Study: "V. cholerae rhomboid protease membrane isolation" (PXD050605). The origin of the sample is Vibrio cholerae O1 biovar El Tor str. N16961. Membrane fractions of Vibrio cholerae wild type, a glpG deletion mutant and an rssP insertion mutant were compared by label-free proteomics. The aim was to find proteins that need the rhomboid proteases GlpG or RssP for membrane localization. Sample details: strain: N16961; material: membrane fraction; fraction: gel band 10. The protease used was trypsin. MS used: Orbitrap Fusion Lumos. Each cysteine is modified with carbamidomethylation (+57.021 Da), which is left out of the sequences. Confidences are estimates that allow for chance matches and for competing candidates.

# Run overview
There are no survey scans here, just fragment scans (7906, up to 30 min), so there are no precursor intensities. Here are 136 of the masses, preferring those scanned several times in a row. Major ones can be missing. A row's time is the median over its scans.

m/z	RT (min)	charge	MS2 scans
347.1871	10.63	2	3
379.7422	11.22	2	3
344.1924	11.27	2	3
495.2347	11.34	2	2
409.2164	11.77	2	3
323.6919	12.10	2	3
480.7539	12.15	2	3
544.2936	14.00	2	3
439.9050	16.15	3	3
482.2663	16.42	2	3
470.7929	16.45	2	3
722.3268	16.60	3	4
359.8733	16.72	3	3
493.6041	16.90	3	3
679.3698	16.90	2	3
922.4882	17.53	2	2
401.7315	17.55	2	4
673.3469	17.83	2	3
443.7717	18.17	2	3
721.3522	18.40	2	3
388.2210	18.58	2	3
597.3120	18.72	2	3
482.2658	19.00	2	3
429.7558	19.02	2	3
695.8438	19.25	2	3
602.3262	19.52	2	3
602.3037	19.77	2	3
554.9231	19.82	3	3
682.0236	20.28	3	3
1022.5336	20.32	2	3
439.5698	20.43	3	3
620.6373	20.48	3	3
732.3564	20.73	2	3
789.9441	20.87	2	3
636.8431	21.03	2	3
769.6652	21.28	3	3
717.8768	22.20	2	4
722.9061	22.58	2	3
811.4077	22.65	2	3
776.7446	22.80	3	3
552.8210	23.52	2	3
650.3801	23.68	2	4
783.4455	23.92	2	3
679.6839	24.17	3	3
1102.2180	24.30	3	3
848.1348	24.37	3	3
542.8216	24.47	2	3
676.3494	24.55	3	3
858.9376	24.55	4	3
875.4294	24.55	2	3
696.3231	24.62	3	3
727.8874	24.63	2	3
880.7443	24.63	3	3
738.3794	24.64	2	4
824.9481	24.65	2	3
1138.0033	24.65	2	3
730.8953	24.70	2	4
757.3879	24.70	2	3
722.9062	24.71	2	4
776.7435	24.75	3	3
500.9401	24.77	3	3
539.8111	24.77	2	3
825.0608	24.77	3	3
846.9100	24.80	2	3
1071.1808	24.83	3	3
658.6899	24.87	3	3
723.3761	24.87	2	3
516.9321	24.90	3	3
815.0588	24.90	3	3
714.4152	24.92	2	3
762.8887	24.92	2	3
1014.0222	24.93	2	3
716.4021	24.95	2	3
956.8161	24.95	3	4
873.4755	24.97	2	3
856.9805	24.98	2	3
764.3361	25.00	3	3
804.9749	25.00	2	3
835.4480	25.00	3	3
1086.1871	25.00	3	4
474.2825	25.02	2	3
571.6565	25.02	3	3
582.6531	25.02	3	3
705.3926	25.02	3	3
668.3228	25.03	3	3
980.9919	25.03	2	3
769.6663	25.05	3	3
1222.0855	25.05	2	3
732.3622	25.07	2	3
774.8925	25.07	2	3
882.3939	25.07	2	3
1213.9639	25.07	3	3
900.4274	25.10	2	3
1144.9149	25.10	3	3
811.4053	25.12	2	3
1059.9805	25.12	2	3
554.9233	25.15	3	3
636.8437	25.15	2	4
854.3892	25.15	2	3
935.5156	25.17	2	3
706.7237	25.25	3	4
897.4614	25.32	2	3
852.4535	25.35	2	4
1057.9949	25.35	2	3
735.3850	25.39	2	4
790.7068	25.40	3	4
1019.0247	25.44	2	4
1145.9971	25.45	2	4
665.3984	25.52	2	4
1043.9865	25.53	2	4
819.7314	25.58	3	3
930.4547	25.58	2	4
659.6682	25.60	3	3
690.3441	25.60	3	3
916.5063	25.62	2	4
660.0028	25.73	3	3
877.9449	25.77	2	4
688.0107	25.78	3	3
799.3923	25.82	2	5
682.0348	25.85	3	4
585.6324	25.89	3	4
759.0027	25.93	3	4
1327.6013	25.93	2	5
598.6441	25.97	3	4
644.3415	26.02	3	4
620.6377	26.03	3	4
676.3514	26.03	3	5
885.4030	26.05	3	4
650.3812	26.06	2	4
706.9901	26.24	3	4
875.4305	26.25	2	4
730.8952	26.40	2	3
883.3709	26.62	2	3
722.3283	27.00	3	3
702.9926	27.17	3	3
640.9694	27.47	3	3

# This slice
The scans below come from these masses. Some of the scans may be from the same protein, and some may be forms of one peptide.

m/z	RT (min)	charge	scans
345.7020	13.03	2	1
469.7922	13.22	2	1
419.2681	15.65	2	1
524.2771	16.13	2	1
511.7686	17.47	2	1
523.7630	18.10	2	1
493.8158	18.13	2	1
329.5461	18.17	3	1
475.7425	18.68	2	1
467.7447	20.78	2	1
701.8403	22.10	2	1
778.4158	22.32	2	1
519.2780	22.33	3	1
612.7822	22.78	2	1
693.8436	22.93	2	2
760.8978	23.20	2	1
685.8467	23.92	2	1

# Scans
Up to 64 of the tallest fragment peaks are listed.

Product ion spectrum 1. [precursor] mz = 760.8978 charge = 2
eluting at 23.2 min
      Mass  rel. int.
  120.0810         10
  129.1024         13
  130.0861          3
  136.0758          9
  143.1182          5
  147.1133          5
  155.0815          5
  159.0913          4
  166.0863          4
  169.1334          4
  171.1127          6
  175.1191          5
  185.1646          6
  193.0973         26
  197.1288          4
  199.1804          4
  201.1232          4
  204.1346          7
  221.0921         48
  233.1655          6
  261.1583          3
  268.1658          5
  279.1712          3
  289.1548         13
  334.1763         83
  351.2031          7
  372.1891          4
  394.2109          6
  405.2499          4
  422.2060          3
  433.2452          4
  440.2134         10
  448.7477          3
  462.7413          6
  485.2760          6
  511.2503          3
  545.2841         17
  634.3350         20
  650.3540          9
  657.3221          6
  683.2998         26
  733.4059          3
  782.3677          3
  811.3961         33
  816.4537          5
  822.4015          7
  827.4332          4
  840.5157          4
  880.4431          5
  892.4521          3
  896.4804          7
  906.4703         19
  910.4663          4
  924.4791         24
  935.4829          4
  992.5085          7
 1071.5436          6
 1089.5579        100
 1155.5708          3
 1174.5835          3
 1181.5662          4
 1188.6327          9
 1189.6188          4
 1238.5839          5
Match: unknown

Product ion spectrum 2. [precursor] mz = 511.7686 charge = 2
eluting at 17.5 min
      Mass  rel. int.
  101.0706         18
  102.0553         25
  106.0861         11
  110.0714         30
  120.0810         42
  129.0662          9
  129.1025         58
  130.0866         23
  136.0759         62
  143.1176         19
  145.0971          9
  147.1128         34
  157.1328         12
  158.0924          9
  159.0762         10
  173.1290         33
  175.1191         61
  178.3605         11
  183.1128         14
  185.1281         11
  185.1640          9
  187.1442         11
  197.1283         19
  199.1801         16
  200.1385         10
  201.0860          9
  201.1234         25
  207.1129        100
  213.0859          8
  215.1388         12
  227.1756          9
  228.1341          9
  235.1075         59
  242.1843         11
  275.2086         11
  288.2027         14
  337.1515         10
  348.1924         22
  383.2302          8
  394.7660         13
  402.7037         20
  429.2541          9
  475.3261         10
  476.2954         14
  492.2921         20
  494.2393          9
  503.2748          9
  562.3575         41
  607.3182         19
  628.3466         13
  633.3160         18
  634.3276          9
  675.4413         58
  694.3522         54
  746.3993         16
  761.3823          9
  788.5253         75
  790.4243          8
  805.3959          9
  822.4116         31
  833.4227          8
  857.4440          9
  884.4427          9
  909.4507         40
Match: LSQSDGFLR (0.99)
Protein: N-acetylmuramic acid 6-phosphate etherase 2 (murQ2, Q9KU39)
Peak assignments: 101.0706: immonium Q | 120.0810: immonium F | 158.0924: y1-NH3 | 173.1290: a2 | 175.1191: y1 | 183.1128: b2-H2O | 201.1234: b2 | 288.2027: y2 | 402.7037: y7-H2O^2 | 492.2921: y4 | 607.3182: y5 | 694.3522: y6 | 822.4116: y7 | 909.4507: y8

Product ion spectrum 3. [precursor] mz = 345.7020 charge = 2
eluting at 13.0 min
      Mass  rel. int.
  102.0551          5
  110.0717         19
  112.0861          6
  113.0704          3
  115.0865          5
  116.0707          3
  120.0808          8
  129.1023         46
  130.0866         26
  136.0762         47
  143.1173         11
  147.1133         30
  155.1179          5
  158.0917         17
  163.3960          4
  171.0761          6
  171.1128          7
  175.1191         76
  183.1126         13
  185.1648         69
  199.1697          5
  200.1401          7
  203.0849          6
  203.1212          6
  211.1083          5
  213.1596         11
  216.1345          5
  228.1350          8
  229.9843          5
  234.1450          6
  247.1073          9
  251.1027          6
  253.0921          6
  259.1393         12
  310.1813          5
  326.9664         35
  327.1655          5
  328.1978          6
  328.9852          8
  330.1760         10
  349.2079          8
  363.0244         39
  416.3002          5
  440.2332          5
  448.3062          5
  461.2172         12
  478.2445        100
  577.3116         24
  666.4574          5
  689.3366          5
Match: no confident match

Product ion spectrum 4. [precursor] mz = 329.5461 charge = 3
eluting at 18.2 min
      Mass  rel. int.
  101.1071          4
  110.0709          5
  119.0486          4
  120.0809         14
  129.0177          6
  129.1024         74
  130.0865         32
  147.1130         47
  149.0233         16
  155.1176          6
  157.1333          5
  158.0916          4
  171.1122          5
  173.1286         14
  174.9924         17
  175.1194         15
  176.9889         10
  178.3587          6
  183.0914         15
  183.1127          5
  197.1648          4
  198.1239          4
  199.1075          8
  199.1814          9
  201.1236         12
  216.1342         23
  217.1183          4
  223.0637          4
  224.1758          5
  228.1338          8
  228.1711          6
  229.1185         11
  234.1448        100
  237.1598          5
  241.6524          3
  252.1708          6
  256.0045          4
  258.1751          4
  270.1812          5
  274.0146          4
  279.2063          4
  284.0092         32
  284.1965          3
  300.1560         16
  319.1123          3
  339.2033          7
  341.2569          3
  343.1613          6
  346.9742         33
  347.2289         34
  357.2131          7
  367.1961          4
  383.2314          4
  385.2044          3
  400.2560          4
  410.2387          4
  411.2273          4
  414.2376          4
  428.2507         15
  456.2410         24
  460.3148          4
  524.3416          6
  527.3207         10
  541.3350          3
Match: VKLDALISK (0.85) or IKVADLLSK (0.15)
Protein: Ribosomal RNA small subunit methyltransferase G (rsmG, Q9KNG5)
Peak assignments under the best match: 101.1071: immonium K | 129.1024: y1-H2O | 130.0865: y1-NH3 | 147.1130: y1 | 216.1342: y2-H2O | 217.1183: y2-NH3 | 228.1711: b2 | 234.1448: y2 | 300.1560: int LDA | 341.2569: b3 | 347.2289: y3 | 357.2131: int KLD | 428.2507: int KLDA | 460.3148: y4 | 527.3207: b5

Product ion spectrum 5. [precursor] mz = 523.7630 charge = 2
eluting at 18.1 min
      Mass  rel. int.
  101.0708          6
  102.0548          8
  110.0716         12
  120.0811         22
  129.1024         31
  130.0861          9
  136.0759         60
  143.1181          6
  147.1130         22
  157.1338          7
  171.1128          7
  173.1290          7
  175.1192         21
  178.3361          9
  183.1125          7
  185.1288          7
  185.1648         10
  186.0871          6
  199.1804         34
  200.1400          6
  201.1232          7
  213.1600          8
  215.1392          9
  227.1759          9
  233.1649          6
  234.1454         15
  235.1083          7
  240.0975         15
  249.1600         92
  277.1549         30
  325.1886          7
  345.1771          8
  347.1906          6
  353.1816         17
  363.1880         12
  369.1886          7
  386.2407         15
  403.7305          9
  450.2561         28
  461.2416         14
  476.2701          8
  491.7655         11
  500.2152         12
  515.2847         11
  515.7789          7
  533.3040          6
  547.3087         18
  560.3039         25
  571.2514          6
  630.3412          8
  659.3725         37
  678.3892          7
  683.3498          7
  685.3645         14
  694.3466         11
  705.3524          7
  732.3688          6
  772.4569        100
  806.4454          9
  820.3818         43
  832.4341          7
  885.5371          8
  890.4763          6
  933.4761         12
Match: [-17.0265]-QQLM[+15.9949]AIESK (0.99)
Protein: Phosphate transport regulator (VC_2441, Q9KPD1)
Peak assignments: 101.0708: immonium Q | 102.0548: immonium E | 129.1024: y1-H2O | 130.0861: y1-NH3 | 147.1130: y1 | 234.1454: y2 | 240.0975: b2 | 325.1886: a3 | 345.1771: y3-H2O | 353.1816: b3 | 363.1880: y3 | 476.2701: y4 | 491.7655: p-CH4SO^2 | 500.2152: b4 | 547.3087: y5 | 571.2514: b5 | 630.3412: y6-CH4SO | 694.3466: y6

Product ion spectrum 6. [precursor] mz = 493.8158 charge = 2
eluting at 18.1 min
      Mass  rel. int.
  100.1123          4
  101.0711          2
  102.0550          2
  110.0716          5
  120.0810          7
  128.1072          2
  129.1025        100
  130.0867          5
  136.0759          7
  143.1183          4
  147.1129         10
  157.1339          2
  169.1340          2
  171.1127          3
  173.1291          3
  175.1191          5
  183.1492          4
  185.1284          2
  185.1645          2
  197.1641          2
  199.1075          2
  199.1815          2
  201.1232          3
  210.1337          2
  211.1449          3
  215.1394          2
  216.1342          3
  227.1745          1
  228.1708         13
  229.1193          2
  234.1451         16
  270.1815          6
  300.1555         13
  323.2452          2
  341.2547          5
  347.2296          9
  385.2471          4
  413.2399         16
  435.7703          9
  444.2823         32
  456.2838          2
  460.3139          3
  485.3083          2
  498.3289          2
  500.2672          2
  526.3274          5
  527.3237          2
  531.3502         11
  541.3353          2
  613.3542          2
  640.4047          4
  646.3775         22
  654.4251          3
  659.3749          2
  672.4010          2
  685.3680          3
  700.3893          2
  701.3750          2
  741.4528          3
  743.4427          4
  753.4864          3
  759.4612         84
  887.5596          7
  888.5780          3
Same neutral mass as scan 4, at another charge and at about the same time. Recurring here: that scan's b2, b3, b5, y1, y2, y3 and y4.
Match: VKLDALISK (0.99)
Protein: Ribosomal RNA small subunit methyltransferase G (rsmG, Q9KNG5)
Peak assignments: 129.1025: y1-H2O | 130.0867: y1-NH3 | 147.1129: y1 | 157.1339: int AL-CO | 173.1291: int IS-CO | 185.1284: int AL | 199.1815: int LI-CO | 201.1232: int IS | 211.1449: b2-NH3 | 216.1342: y2-H2O | 227.1745: int LI | 228.1708: b2 | 229.1193: int LD | 234.1451: y2 | 300.1555: int LDA | 323.2452: b3-H2O | 341.2547: b3 | 347.2296: y3 | 385.2471: int ALIS | 413.2399: int LDAL | 435.7703: y8-NH3^2 | 444.2823: y8^2 | 456.2838: b4 | 460.3139: y4 | 485.3083: p-NH3^2 | 527.3237: b5 | 531.3502: y5 | 640.4047: b6 | 646.3775: y6 | 741.4528: y7-H2O | 753.4864: b7 | 759.4612: y7 | 887.5596: y8

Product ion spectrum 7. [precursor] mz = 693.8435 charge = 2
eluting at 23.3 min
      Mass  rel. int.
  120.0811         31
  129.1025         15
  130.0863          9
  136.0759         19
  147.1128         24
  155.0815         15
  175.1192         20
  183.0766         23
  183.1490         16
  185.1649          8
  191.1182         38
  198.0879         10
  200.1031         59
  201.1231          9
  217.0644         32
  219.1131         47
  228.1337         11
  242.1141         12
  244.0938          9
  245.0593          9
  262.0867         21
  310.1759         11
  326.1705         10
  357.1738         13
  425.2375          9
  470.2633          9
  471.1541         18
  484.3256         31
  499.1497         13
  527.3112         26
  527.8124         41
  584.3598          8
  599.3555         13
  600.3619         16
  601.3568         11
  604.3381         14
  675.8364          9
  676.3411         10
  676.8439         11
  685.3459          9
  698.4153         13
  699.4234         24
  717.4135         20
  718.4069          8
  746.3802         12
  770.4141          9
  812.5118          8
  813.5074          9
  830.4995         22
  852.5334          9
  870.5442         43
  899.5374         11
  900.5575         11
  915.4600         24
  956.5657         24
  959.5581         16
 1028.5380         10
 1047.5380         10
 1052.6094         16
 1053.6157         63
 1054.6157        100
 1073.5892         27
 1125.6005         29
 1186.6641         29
Match: M[+15.9949]NPIDVMFLYK (0.90)
Protein: Phosphate transport regulator (VC_2441, Q9KPD1)
Peak assignments: 120.0811: immonium F | 129.1025: y1-H2O | 130.0863: y1-NH3 | 136.0759: immonium Y | 147.1128: y1 | 198.0879: b2-CH4SO | 245.0593: b2-NH3 | 262.0867: b2 | 310.1759: y2 | 915.4600: y7 | 1028.5380: y8 | 1125.6005: y9

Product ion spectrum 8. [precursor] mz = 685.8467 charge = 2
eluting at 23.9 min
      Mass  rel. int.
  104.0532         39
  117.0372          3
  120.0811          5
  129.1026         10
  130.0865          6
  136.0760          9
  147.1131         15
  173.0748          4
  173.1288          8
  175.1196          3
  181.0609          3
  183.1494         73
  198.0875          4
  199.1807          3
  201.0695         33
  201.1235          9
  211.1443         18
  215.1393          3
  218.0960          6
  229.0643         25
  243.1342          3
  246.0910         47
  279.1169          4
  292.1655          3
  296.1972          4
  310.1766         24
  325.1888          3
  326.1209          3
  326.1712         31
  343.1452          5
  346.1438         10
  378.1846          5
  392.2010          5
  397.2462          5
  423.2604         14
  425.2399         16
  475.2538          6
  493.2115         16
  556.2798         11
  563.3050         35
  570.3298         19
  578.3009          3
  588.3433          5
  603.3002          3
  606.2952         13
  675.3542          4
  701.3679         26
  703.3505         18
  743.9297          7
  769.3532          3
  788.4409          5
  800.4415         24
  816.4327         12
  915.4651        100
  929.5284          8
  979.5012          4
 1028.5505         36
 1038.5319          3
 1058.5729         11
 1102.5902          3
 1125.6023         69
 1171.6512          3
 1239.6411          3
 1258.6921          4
Compared with scan 7, the neutral mass is about 15.99 Da lighter. Shared peaks include scan 7's y1, y2, y7, y8 and y9. Moved by the same mass: that scan's b2 to 246.0910.
Match: MNPIDVMFLYK (0.99)
Protein: Phosphate transport regulator (VC_2441, Q9KPD1)
Peak assignments: 104.0532: immonium M | 120.0811: immonium F | 129.1026: y1-H2O | 130.0865: y1-NH3 | 136.0760: immonium Y | 147.1131: y1 | 183.1494: int PI-CO | 211.1443: int PI | 218.0960: a2 | 229.0643: b2-NH3 | 246.0910: b2 | 279.1169: int MF | 292.1655: y2-H2O | 310.1766: y2 | 325.1888: int NPI | 326.1209: b3-NH3 | 326.1712: int PID | 343.1452: b3 | 346.1438: int DVM | 378.1846: int VMF | 392.2010: int MFL | 423.2604: y3 | 425.2399: int PIDV | 493.2115: int DVMF | 556.2798: int PIDVM | 563.3050: y9^2 | 570.3298: y4 | 701.3679: y5 | 703.3505: int PIDVMF | 800.4415: y6 | 915.4651: y7 | 1028.5505: y8 | 1125.6023: y9 | 1239.6411: y10

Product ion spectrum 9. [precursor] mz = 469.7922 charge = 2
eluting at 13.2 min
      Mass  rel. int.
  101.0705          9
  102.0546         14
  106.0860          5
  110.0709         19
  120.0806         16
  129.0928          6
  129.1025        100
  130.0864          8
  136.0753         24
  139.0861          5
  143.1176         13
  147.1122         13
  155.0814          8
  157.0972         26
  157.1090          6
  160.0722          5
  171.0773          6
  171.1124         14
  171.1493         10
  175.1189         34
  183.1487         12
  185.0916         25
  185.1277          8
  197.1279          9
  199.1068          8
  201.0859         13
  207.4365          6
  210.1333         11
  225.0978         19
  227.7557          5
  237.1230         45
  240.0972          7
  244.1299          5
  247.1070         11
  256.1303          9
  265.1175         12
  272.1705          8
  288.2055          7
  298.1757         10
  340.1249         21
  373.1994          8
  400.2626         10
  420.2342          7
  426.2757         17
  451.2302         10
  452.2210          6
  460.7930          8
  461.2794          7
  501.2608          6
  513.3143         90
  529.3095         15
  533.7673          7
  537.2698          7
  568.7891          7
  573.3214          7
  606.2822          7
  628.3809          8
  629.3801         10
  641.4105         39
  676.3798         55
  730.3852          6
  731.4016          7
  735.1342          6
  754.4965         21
Match: SPIKPLQR (0.95)
Protein: Phosphate transport regulator (VC_2441, Q9KPD1)
Peak assignments: 101.0705: immonium Q | 157.0972: a2 | 157.1090: y1-H2O | 175.1189: y1 | 185.0916: b2 | 298.1757: b3 | 426.2757: b4 | 460.7930: p-H2O^2 | 461.2794: p-NH3^2 | 513.3143: y4 | 641.4105: y5 | 754.4965: y6

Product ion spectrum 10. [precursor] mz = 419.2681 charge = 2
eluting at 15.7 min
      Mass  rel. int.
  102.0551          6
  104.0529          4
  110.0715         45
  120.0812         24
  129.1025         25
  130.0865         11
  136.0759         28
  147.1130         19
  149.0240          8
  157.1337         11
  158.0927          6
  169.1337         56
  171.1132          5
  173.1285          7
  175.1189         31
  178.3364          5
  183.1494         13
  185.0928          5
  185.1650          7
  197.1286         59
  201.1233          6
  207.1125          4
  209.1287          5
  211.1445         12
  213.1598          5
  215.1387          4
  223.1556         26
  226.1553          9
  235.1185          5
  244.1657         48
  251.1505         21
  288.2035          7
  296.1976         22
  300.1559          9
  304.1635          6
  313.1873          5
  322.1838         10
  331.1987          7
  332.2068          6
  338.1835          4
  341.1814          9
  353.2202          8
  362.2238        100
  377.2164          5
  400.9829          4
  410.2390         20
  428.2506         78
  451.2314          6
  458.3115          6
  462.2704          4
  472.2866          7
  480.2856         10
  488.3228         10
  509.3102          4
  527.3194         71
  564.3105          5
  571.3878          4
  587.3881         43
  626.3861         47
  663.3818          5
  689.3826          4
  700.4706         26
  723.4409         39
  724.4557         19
Match: IPVVPSPK via the M+1 peak (0.90) or HLVILSR (0.05)
Protein: Glutamine synthetase (glnAv, Q9KNJ2)
Peak assignments under the best match: 129.1025: y1-H2O | 130.0865: y1-NH3 | 147.1130: y1 | 169.1337: int PV-CO | 183.1494: a2 | 185.0928: int PS | 197.1286: int PV | 211.1445: b2 | 226.1553: y2-H2O | 244.1657: y2 | 296.1976: int PVV | 313.1873: y3-H2O | 331.1987: y3 | 353.2202: y7-H2O^2 | 362.2238: y7^2 | 410.2390: y4-H2O | 428.2506: y4 | 480.2856: int PVVPS | 488.3228: b5-H2O | 509.3102: y5-H2O | 527.3194: y5 | 626.3861: y6 | 723.4409: y7

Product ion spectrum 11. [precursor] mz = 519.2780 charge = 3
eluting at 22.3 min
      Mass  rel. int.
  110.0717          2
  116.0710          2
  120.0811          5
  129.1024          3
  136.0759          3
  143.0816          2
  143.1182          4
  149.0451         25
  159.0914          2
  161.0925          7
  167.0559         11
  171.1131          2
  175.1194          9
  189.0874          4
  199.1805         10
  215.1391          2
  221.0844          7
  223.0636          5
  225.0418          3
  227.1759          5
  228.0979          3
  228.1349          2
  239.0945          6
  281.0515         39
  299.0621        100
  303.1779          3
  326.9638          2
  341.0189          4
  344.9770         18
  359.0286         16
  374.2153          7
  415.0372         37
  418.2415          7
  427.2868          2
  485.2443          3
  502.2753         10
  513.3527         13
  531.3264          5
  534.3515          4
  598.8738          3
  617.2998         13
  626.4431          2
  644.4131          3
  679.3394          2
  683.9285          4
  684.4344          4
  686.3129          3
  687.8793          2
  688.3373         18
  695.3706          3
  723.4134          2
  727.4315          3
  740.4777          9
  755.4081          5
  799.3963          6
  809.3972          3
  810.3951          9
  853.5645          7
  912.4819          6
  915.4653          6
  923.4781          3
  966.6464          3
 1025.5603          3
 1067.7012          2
Match: ILEWVGGIADQAQR (0.99)
Protein: Phosphate transport regulator (VC_2441, Q9KPD1)
Peak assignments: 159.0914: immonium W | 175.1194: y1 | 199.1805: a2 | 227.1759: b2 | 303.1779: y2 | 374.2153: y3 | 485.2443: y4-NH3 | 502.2753: y4 | 617.2998: y5 | 688.3373: y6 | 755.4081: b7 | 915.4653: y9

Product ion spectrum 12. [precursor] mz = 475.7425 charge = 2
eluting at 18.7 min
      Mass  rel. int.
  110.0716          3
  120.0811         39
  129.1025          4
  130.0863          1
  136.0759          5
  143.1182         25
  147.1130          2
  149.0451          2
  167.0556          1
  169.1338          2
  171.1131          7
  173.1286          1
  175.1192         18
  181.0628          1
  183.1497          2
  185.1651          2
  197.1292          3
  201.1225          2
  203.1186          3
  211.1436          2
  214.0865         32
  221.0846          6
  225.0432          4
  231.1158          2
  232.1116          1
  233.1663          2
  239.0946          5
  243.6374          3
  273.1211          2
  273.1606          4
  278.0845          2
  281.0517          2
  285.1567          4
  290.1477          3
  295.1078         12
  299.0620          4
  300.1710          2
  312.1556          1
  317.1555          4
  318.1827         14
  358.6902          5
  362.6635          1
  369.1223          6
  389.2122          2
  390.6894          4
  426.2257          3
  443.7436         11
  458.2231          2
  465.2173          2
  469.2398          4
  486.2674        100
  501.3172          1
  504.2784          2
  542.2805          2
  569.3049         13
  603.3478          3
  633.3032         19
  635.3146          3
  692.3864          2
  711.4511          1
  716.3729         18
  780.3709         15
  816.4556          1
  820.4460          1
Match: GLFM[+15.9949]PVDR (0.99)
Protein: Phosphate transport regulator (VC_2441, Q9KPD1)
Peak assignments: 120.0811: immonium F | 143.1182: a2 | 169.1338: int PV-CO | 171.1131: b2 | 175.1192: y1 | 197.1292: int PV | 243.6374: y4^2 | 273.1211: y2-NH3 | 285.1567: y5-CH4SO^2 | 290.1477: y2 | 300.1710: b3-H2O | 312.1556: int PVD | 317.1555: y5^2 | 318.1827: b3 | 358.6902: y6-CH4SO^2 | 389.2122: y3 | 390.6894: y6^2 | 443.7436: p-CH4SO^2 | 465.2173: b4 | 469.2398: y4-NH3 | 486.2674: y4 | 569.3049: y5-CH4SO | 633.3032: y5 | 716.3729: y6-CH4SO | 780.3709: y6

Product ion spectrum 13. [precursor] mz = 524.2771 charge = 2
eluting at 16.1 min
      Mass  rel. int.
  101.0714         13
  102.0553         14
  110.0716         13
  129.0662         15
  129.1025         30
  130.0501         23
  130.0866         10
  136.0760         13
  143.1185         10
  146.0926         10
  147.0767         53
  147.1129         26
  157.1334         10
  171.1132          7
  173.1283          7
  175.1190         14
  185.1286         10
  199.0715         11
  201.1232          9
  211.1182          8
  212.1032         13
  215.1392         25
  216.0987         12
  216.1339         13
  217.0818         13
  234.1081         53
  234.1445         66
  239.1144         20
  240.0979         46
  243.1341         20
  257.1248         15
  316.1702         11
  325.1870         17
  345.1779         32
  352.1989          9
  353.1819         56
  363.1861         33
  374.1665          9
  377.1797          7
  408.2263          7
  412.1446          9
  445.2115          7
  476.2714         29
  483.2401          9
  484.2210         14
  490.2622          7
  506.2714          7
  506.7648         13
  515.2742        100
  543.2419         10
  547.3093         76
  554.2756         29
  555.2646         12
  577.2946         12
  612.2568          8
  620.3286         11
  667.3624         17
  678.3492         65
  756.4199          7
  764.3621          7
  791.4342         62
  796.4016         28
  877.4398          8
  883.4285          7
Compared with scan 5, the neutral mass is about 1.03 Da heavier. The peaks in common include that scan's y1, y2, y3, y4 and y5.
Match: QQLMAIESK (0.99)
Protein: Phosphate transport regulator (VC_2441, Q9KPD1)
Peak assignments: 101.0714: a1 | 102.0553: immonium E | 129.1025: y1-H2O | 130.0866: y1-NH3 | 147.1129: y1 | 157.1334: int AI-CO | 185.1286: int AI | 199.0715: int ES-H2O | 215.1392: int IE-CO | 216.1339: y2-H2O | 217.0818: int ES | 234.1445: y2 | 239.1144: b2-H2O | 240.0979: b2-NH3 | 243.1341: int IE | 257.1248: b2 | 316.1702: int LMA | 345.1779: y3-H2O | 352.1989: b3-H2O | 353.1819: b3-NH3 | 363.1861: y3 | 445.2115: int MAIE | 476.2714: y4 | 483.2401: b4-H2O | 484.2210: b4-NH3 | 515.2742: p-H2O^2 | 547.3093: y5 | 554.2756: b5-H2O | 555.2646: b5-NH3 | 667.3624: b6-H2O | 678.3492: y6 | 791.4342: y7 | 796.4016: b7-H2O | 883.4285: b8-H2O

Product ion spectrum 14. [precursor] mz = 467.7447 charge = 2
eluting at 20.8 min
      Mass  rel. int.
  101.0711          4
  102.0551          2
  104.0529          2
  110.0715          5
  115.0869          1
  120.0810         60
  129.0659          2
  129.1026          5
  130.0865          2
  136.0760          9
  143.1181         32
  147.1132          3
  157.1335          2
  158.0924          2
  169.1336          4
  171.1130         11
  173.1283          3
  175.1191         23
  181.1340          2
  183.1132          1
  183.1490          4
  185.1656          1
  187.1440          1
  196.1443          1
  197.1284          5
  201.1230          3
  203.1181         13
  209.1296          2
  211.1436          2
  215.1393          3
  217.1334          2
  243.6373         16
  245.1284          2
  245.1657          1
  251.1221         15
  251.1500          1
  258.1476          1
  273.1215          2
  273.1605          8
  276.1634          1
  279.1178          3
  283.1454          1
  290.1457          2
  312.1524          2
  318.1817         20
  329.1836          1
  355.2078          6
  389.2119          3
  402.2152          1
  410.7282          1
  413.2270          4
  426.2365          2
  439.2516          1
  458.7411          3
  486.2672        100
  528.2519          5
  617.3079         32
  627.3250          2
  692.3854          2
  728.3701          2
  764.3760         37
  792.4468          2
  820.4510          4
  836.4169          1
Against scan 12, the neutral mass is about 16.00 Da lighter. Shared peaks include that scan's b2, b3, y1, y2, y3, y4 and y4^2. Moved by the same mass: scan 12's y5 to 617.3079, y6 to 764.3760.
Match: GLFMPVDR (0.99)
Protein: Phosphate transport regulator (VC_2441, Q9KPD1)
Peak assignments: 104.0529: immonium M | 120.0810: immonium F | 143.1181: a2 | 158.0924: y1-NH3 | 169.1336: int PV-CO | 171.1130: b2 | 175.1191: y1 | 197.1284: int PV | 243.6373: y4^2 | 251.1221: int FM-CO | 273.1215: y2-NH3 | 279.1178: int FM | 290.1457: y2 | 318.1817: b3 | 389.2119: y3 | 458.7411: p-H2O^2 | 486.2672: y4 | 617.3079: y5 | 764.3760: y6
Probably mixed in: PLLDSFTVDHTR, charge 3, m/z 467.58; its peaks: 211.1436: b2 | 413.2270: y3 | 528.2519: y4 | 627.3250: y5 | 728.3701: y6

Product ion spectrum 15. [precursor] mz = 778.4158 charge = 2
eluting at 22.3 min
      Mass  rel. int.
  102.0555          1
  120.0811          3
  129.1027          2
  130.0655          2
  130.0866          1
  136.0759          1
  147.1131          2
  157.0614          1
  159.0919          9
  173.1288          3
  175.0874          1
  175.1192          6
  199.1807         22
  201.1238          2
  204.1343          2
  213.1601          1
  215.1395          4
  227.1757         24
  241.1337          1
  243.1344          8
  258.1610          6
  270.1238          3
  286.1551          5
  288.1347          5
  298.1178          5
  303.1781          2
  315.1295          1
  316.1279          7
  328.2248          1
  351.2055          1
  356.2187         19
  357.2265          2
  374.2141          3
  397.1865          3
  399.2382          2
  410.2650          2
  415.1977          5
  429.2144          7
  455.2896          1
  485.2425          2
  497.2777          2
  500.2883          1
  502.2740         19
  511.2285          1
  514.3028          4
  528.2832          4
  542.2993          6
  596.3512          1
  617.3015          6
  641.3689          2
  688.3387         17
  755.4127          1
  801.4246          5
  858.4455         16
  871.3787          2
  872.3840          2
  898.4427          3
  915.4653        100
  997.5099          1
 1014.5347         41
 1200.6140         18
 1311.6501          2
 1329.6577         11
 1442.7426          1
Same neutral mass as scan 11, at another charge and at about the same time. The peaks in common include scan 11's b7, y1, y2, y3, y4, y5, y6 and y9.
Match: ILEWVGGIADQAQR (0.99)
Protein: Phosphate transport regulator (VC_2441, Q9KPD1)
Peak assignments: 102.0555: immonium E | 159.0919: immonium W | 175.1192: y1 | 199.1807: a2 | 215.1395: int LE-CO | 227.1757: b2 | 243.1344: int LE | 286.1551: y2-NH3 | 288.1347: int EW-CO | 298.1178: int EW-H2O | 303.1781: y2 | 315.1295: int ADQ | 316.1279: int EW | 328.2248: a3 | 356.2187: b3 | 374.2141: y3 | 397.1865: int EWV-H2O | 415.1977: int EWV | 429.2144: int LEW | 485.2425: y4-NH3 | 502.2740: y4 | 514.3028: a4 | 528.2832: int LEWV | 542.2993: b4 | 617.3015: y5 | 641.3689: b5 | 688.3387: y6 | 755.4127: b7 | 801.4246: y7 | 858.4455: y8 | 898.4427: y9-NH3 | 915.4653: y9 | 997.5099: y10-NH3 | 1014.5347: y10 | 1200.6140: y11 | 1311.6501: y12-H2O | 1329.6577: y12 | 1442.7426: y13

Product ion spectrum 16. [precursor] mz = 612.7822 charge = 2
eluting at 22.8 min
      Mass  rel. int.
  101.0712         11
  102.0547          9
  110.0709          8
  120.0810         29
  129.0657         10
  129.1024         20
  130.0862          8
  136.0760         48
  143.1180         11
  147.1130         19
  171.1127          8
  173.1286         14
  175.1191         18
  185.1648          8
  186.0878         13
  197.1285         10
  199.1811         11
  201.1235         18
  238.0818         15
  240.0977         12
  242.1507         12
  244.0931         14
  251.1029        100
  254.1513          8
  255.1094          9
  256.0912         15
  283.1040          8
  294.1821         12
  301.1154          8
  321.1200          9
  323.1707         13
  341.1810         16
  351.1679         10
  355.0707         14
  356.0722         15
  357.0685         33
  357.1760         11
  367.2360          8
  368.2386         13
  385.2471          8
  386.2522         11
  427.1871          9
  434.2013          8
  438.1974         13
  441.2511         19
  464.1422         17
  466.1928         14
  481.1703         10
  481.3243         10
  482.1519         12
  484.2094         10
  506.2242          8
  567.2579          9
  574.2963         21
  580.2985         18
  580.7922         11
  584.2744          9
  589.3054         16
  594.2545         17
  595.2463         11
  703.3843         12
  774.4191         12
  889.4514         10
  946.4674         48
Match: DYGDAYVFFK (0.99)
Protein: 3'3'-cGAMP-specific phosphodiesterase 2 (VC_A0210, Q9KMV8)
Peak assignments: 120.0810: immonium F | 129.1024: y1-H2O | 130.0862: y1-NH3 | 136.0760: immonium Y | 147.1130: y1 | 244.0931: int GDA | 251.1029: a2 | 294.1821: y2 | 441.2511: y3 | 703.3843: y5 | 774.4191: y6 | 889.4514: y7 | 946.4674: y8

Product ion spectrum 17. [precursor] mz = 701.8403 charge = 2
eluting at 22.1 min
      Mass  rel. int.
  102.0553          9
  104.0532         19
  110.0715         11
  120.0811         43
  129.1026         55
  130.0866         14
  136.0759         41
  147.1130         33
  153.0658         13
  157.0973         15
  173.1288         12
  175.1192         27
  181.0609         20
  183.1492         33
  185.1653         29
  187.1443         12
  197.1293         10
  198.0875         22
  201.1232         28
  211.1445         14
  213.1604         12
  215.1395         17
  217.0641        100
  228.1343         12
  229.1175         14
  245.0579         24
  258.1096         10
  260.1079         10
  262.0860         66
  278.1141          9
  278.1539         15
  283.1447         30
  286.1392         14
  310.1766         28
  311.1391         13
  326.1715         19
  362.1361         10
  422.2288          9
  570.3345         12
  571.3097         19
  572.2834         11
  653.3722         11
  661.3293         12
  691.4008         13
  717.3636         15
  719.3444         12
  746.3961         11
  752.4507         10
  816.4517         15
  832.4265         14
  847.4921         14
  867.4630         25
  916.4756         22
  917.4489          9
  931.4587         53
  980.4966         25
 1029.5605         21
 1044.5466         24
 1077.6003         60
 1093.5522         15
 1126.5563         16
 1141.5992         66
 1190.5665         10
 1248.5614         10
Compared with scan 7, the neutral mass is about 15.99 Da heavier. The peaks in common include that scan's b2, y1 and y2. Shifted by that mass: that scan's y7 to 931.4587, y8 to 1044.5466, y9 to 1141.5992.
Match: M[+15.9949]NPIDVM[+15.9949]FLYK (0.99)
Protein: Phosphate transport regulator (VC_2441, Q9KPD1)
Peak assignments: 104.0532: immonium M | 120.0811: immonium F | 129.1026: y1-H2O | 130.0866: y1-NH3 | 136.0759: immonium Y | 147.1130: y1 | 198.0875: b2-CH4SO | 245.0579: b2-NH3 | 262.0860: b2 | 310.1766: y2 | 326.1715: int PID | 362.1361: int DVM[+15.9949] | 570.3345: y4 | 717.3636: y5 | 719.3444: int PIDVM[+15.9949]F | 867.4630: y7-CH4SO | 931.4587: y7 | 1044.5466: y8 | 1077.6003: y9-CH4SO | 1141.5992: y9

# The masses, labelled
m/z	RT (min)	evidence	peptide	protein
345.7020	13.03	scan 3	not assigned	-
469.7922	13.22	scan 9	SPIKPLQR	Phosphate transport regulator (Q9KPD1)
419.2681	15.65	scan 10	IPVVPSPK via the M+1 peak	glnAv
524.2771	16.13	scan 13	QQLMAIESK	Phosphate transport regulator (Q9KPD1)
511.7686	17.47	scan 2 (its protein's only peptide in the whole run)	LSQSDGFLR	murQ2 (rests on one peptide)
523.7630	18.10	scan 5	[-17.0265]-QQLM[+15.9949]AIESK	Phosphate transport regulator (Q9KPD1)
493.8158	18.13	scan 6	VKLDALISK	rsmG
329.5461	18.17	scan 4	VKLDALISK	rsmG
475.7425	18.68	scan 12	GLFM[+15.9949]PVDR	Phosphate transport regulator (Q9KPD1)
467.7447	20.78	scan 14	GLFMPVDR	Phosphate transport regulator (Q9KPD1)
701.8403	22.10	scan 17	M[+15.9949]NPIDVM[+15.9949]FLYK	Phosphate transport regulator (Q9KPD1)
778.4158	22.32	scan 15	ILEWVGGIADQAQR	Phosphate transport regulator (Q9KPD1)
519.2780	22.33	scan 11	ILEWVGGIADQAQR	Phosphate transport regulator (Q9KPD1)
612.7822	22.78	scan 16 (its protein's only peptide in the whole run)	DYGDAYVFFK	VC_A0210 (rests on one peptide)
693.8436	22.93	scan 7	M[+15.9949]NPIDVMFLYK	Phosphate transport regulator (Q9KPD1)
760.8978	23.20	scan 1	not assigned	-
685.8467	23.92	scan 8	MNPIDVMFLYK	Phosphate transport regulator (Q9KPD1)

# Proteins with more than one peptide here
- Scans 5, 7, 8, 9, 11, 12, 13, 14, 15 and 17: 5 peptides of Phosphate transport regulator (VC_2441, Q9KPD1). These scans cover residues 15-22, 77-84 and 183-216 of its 228 residues.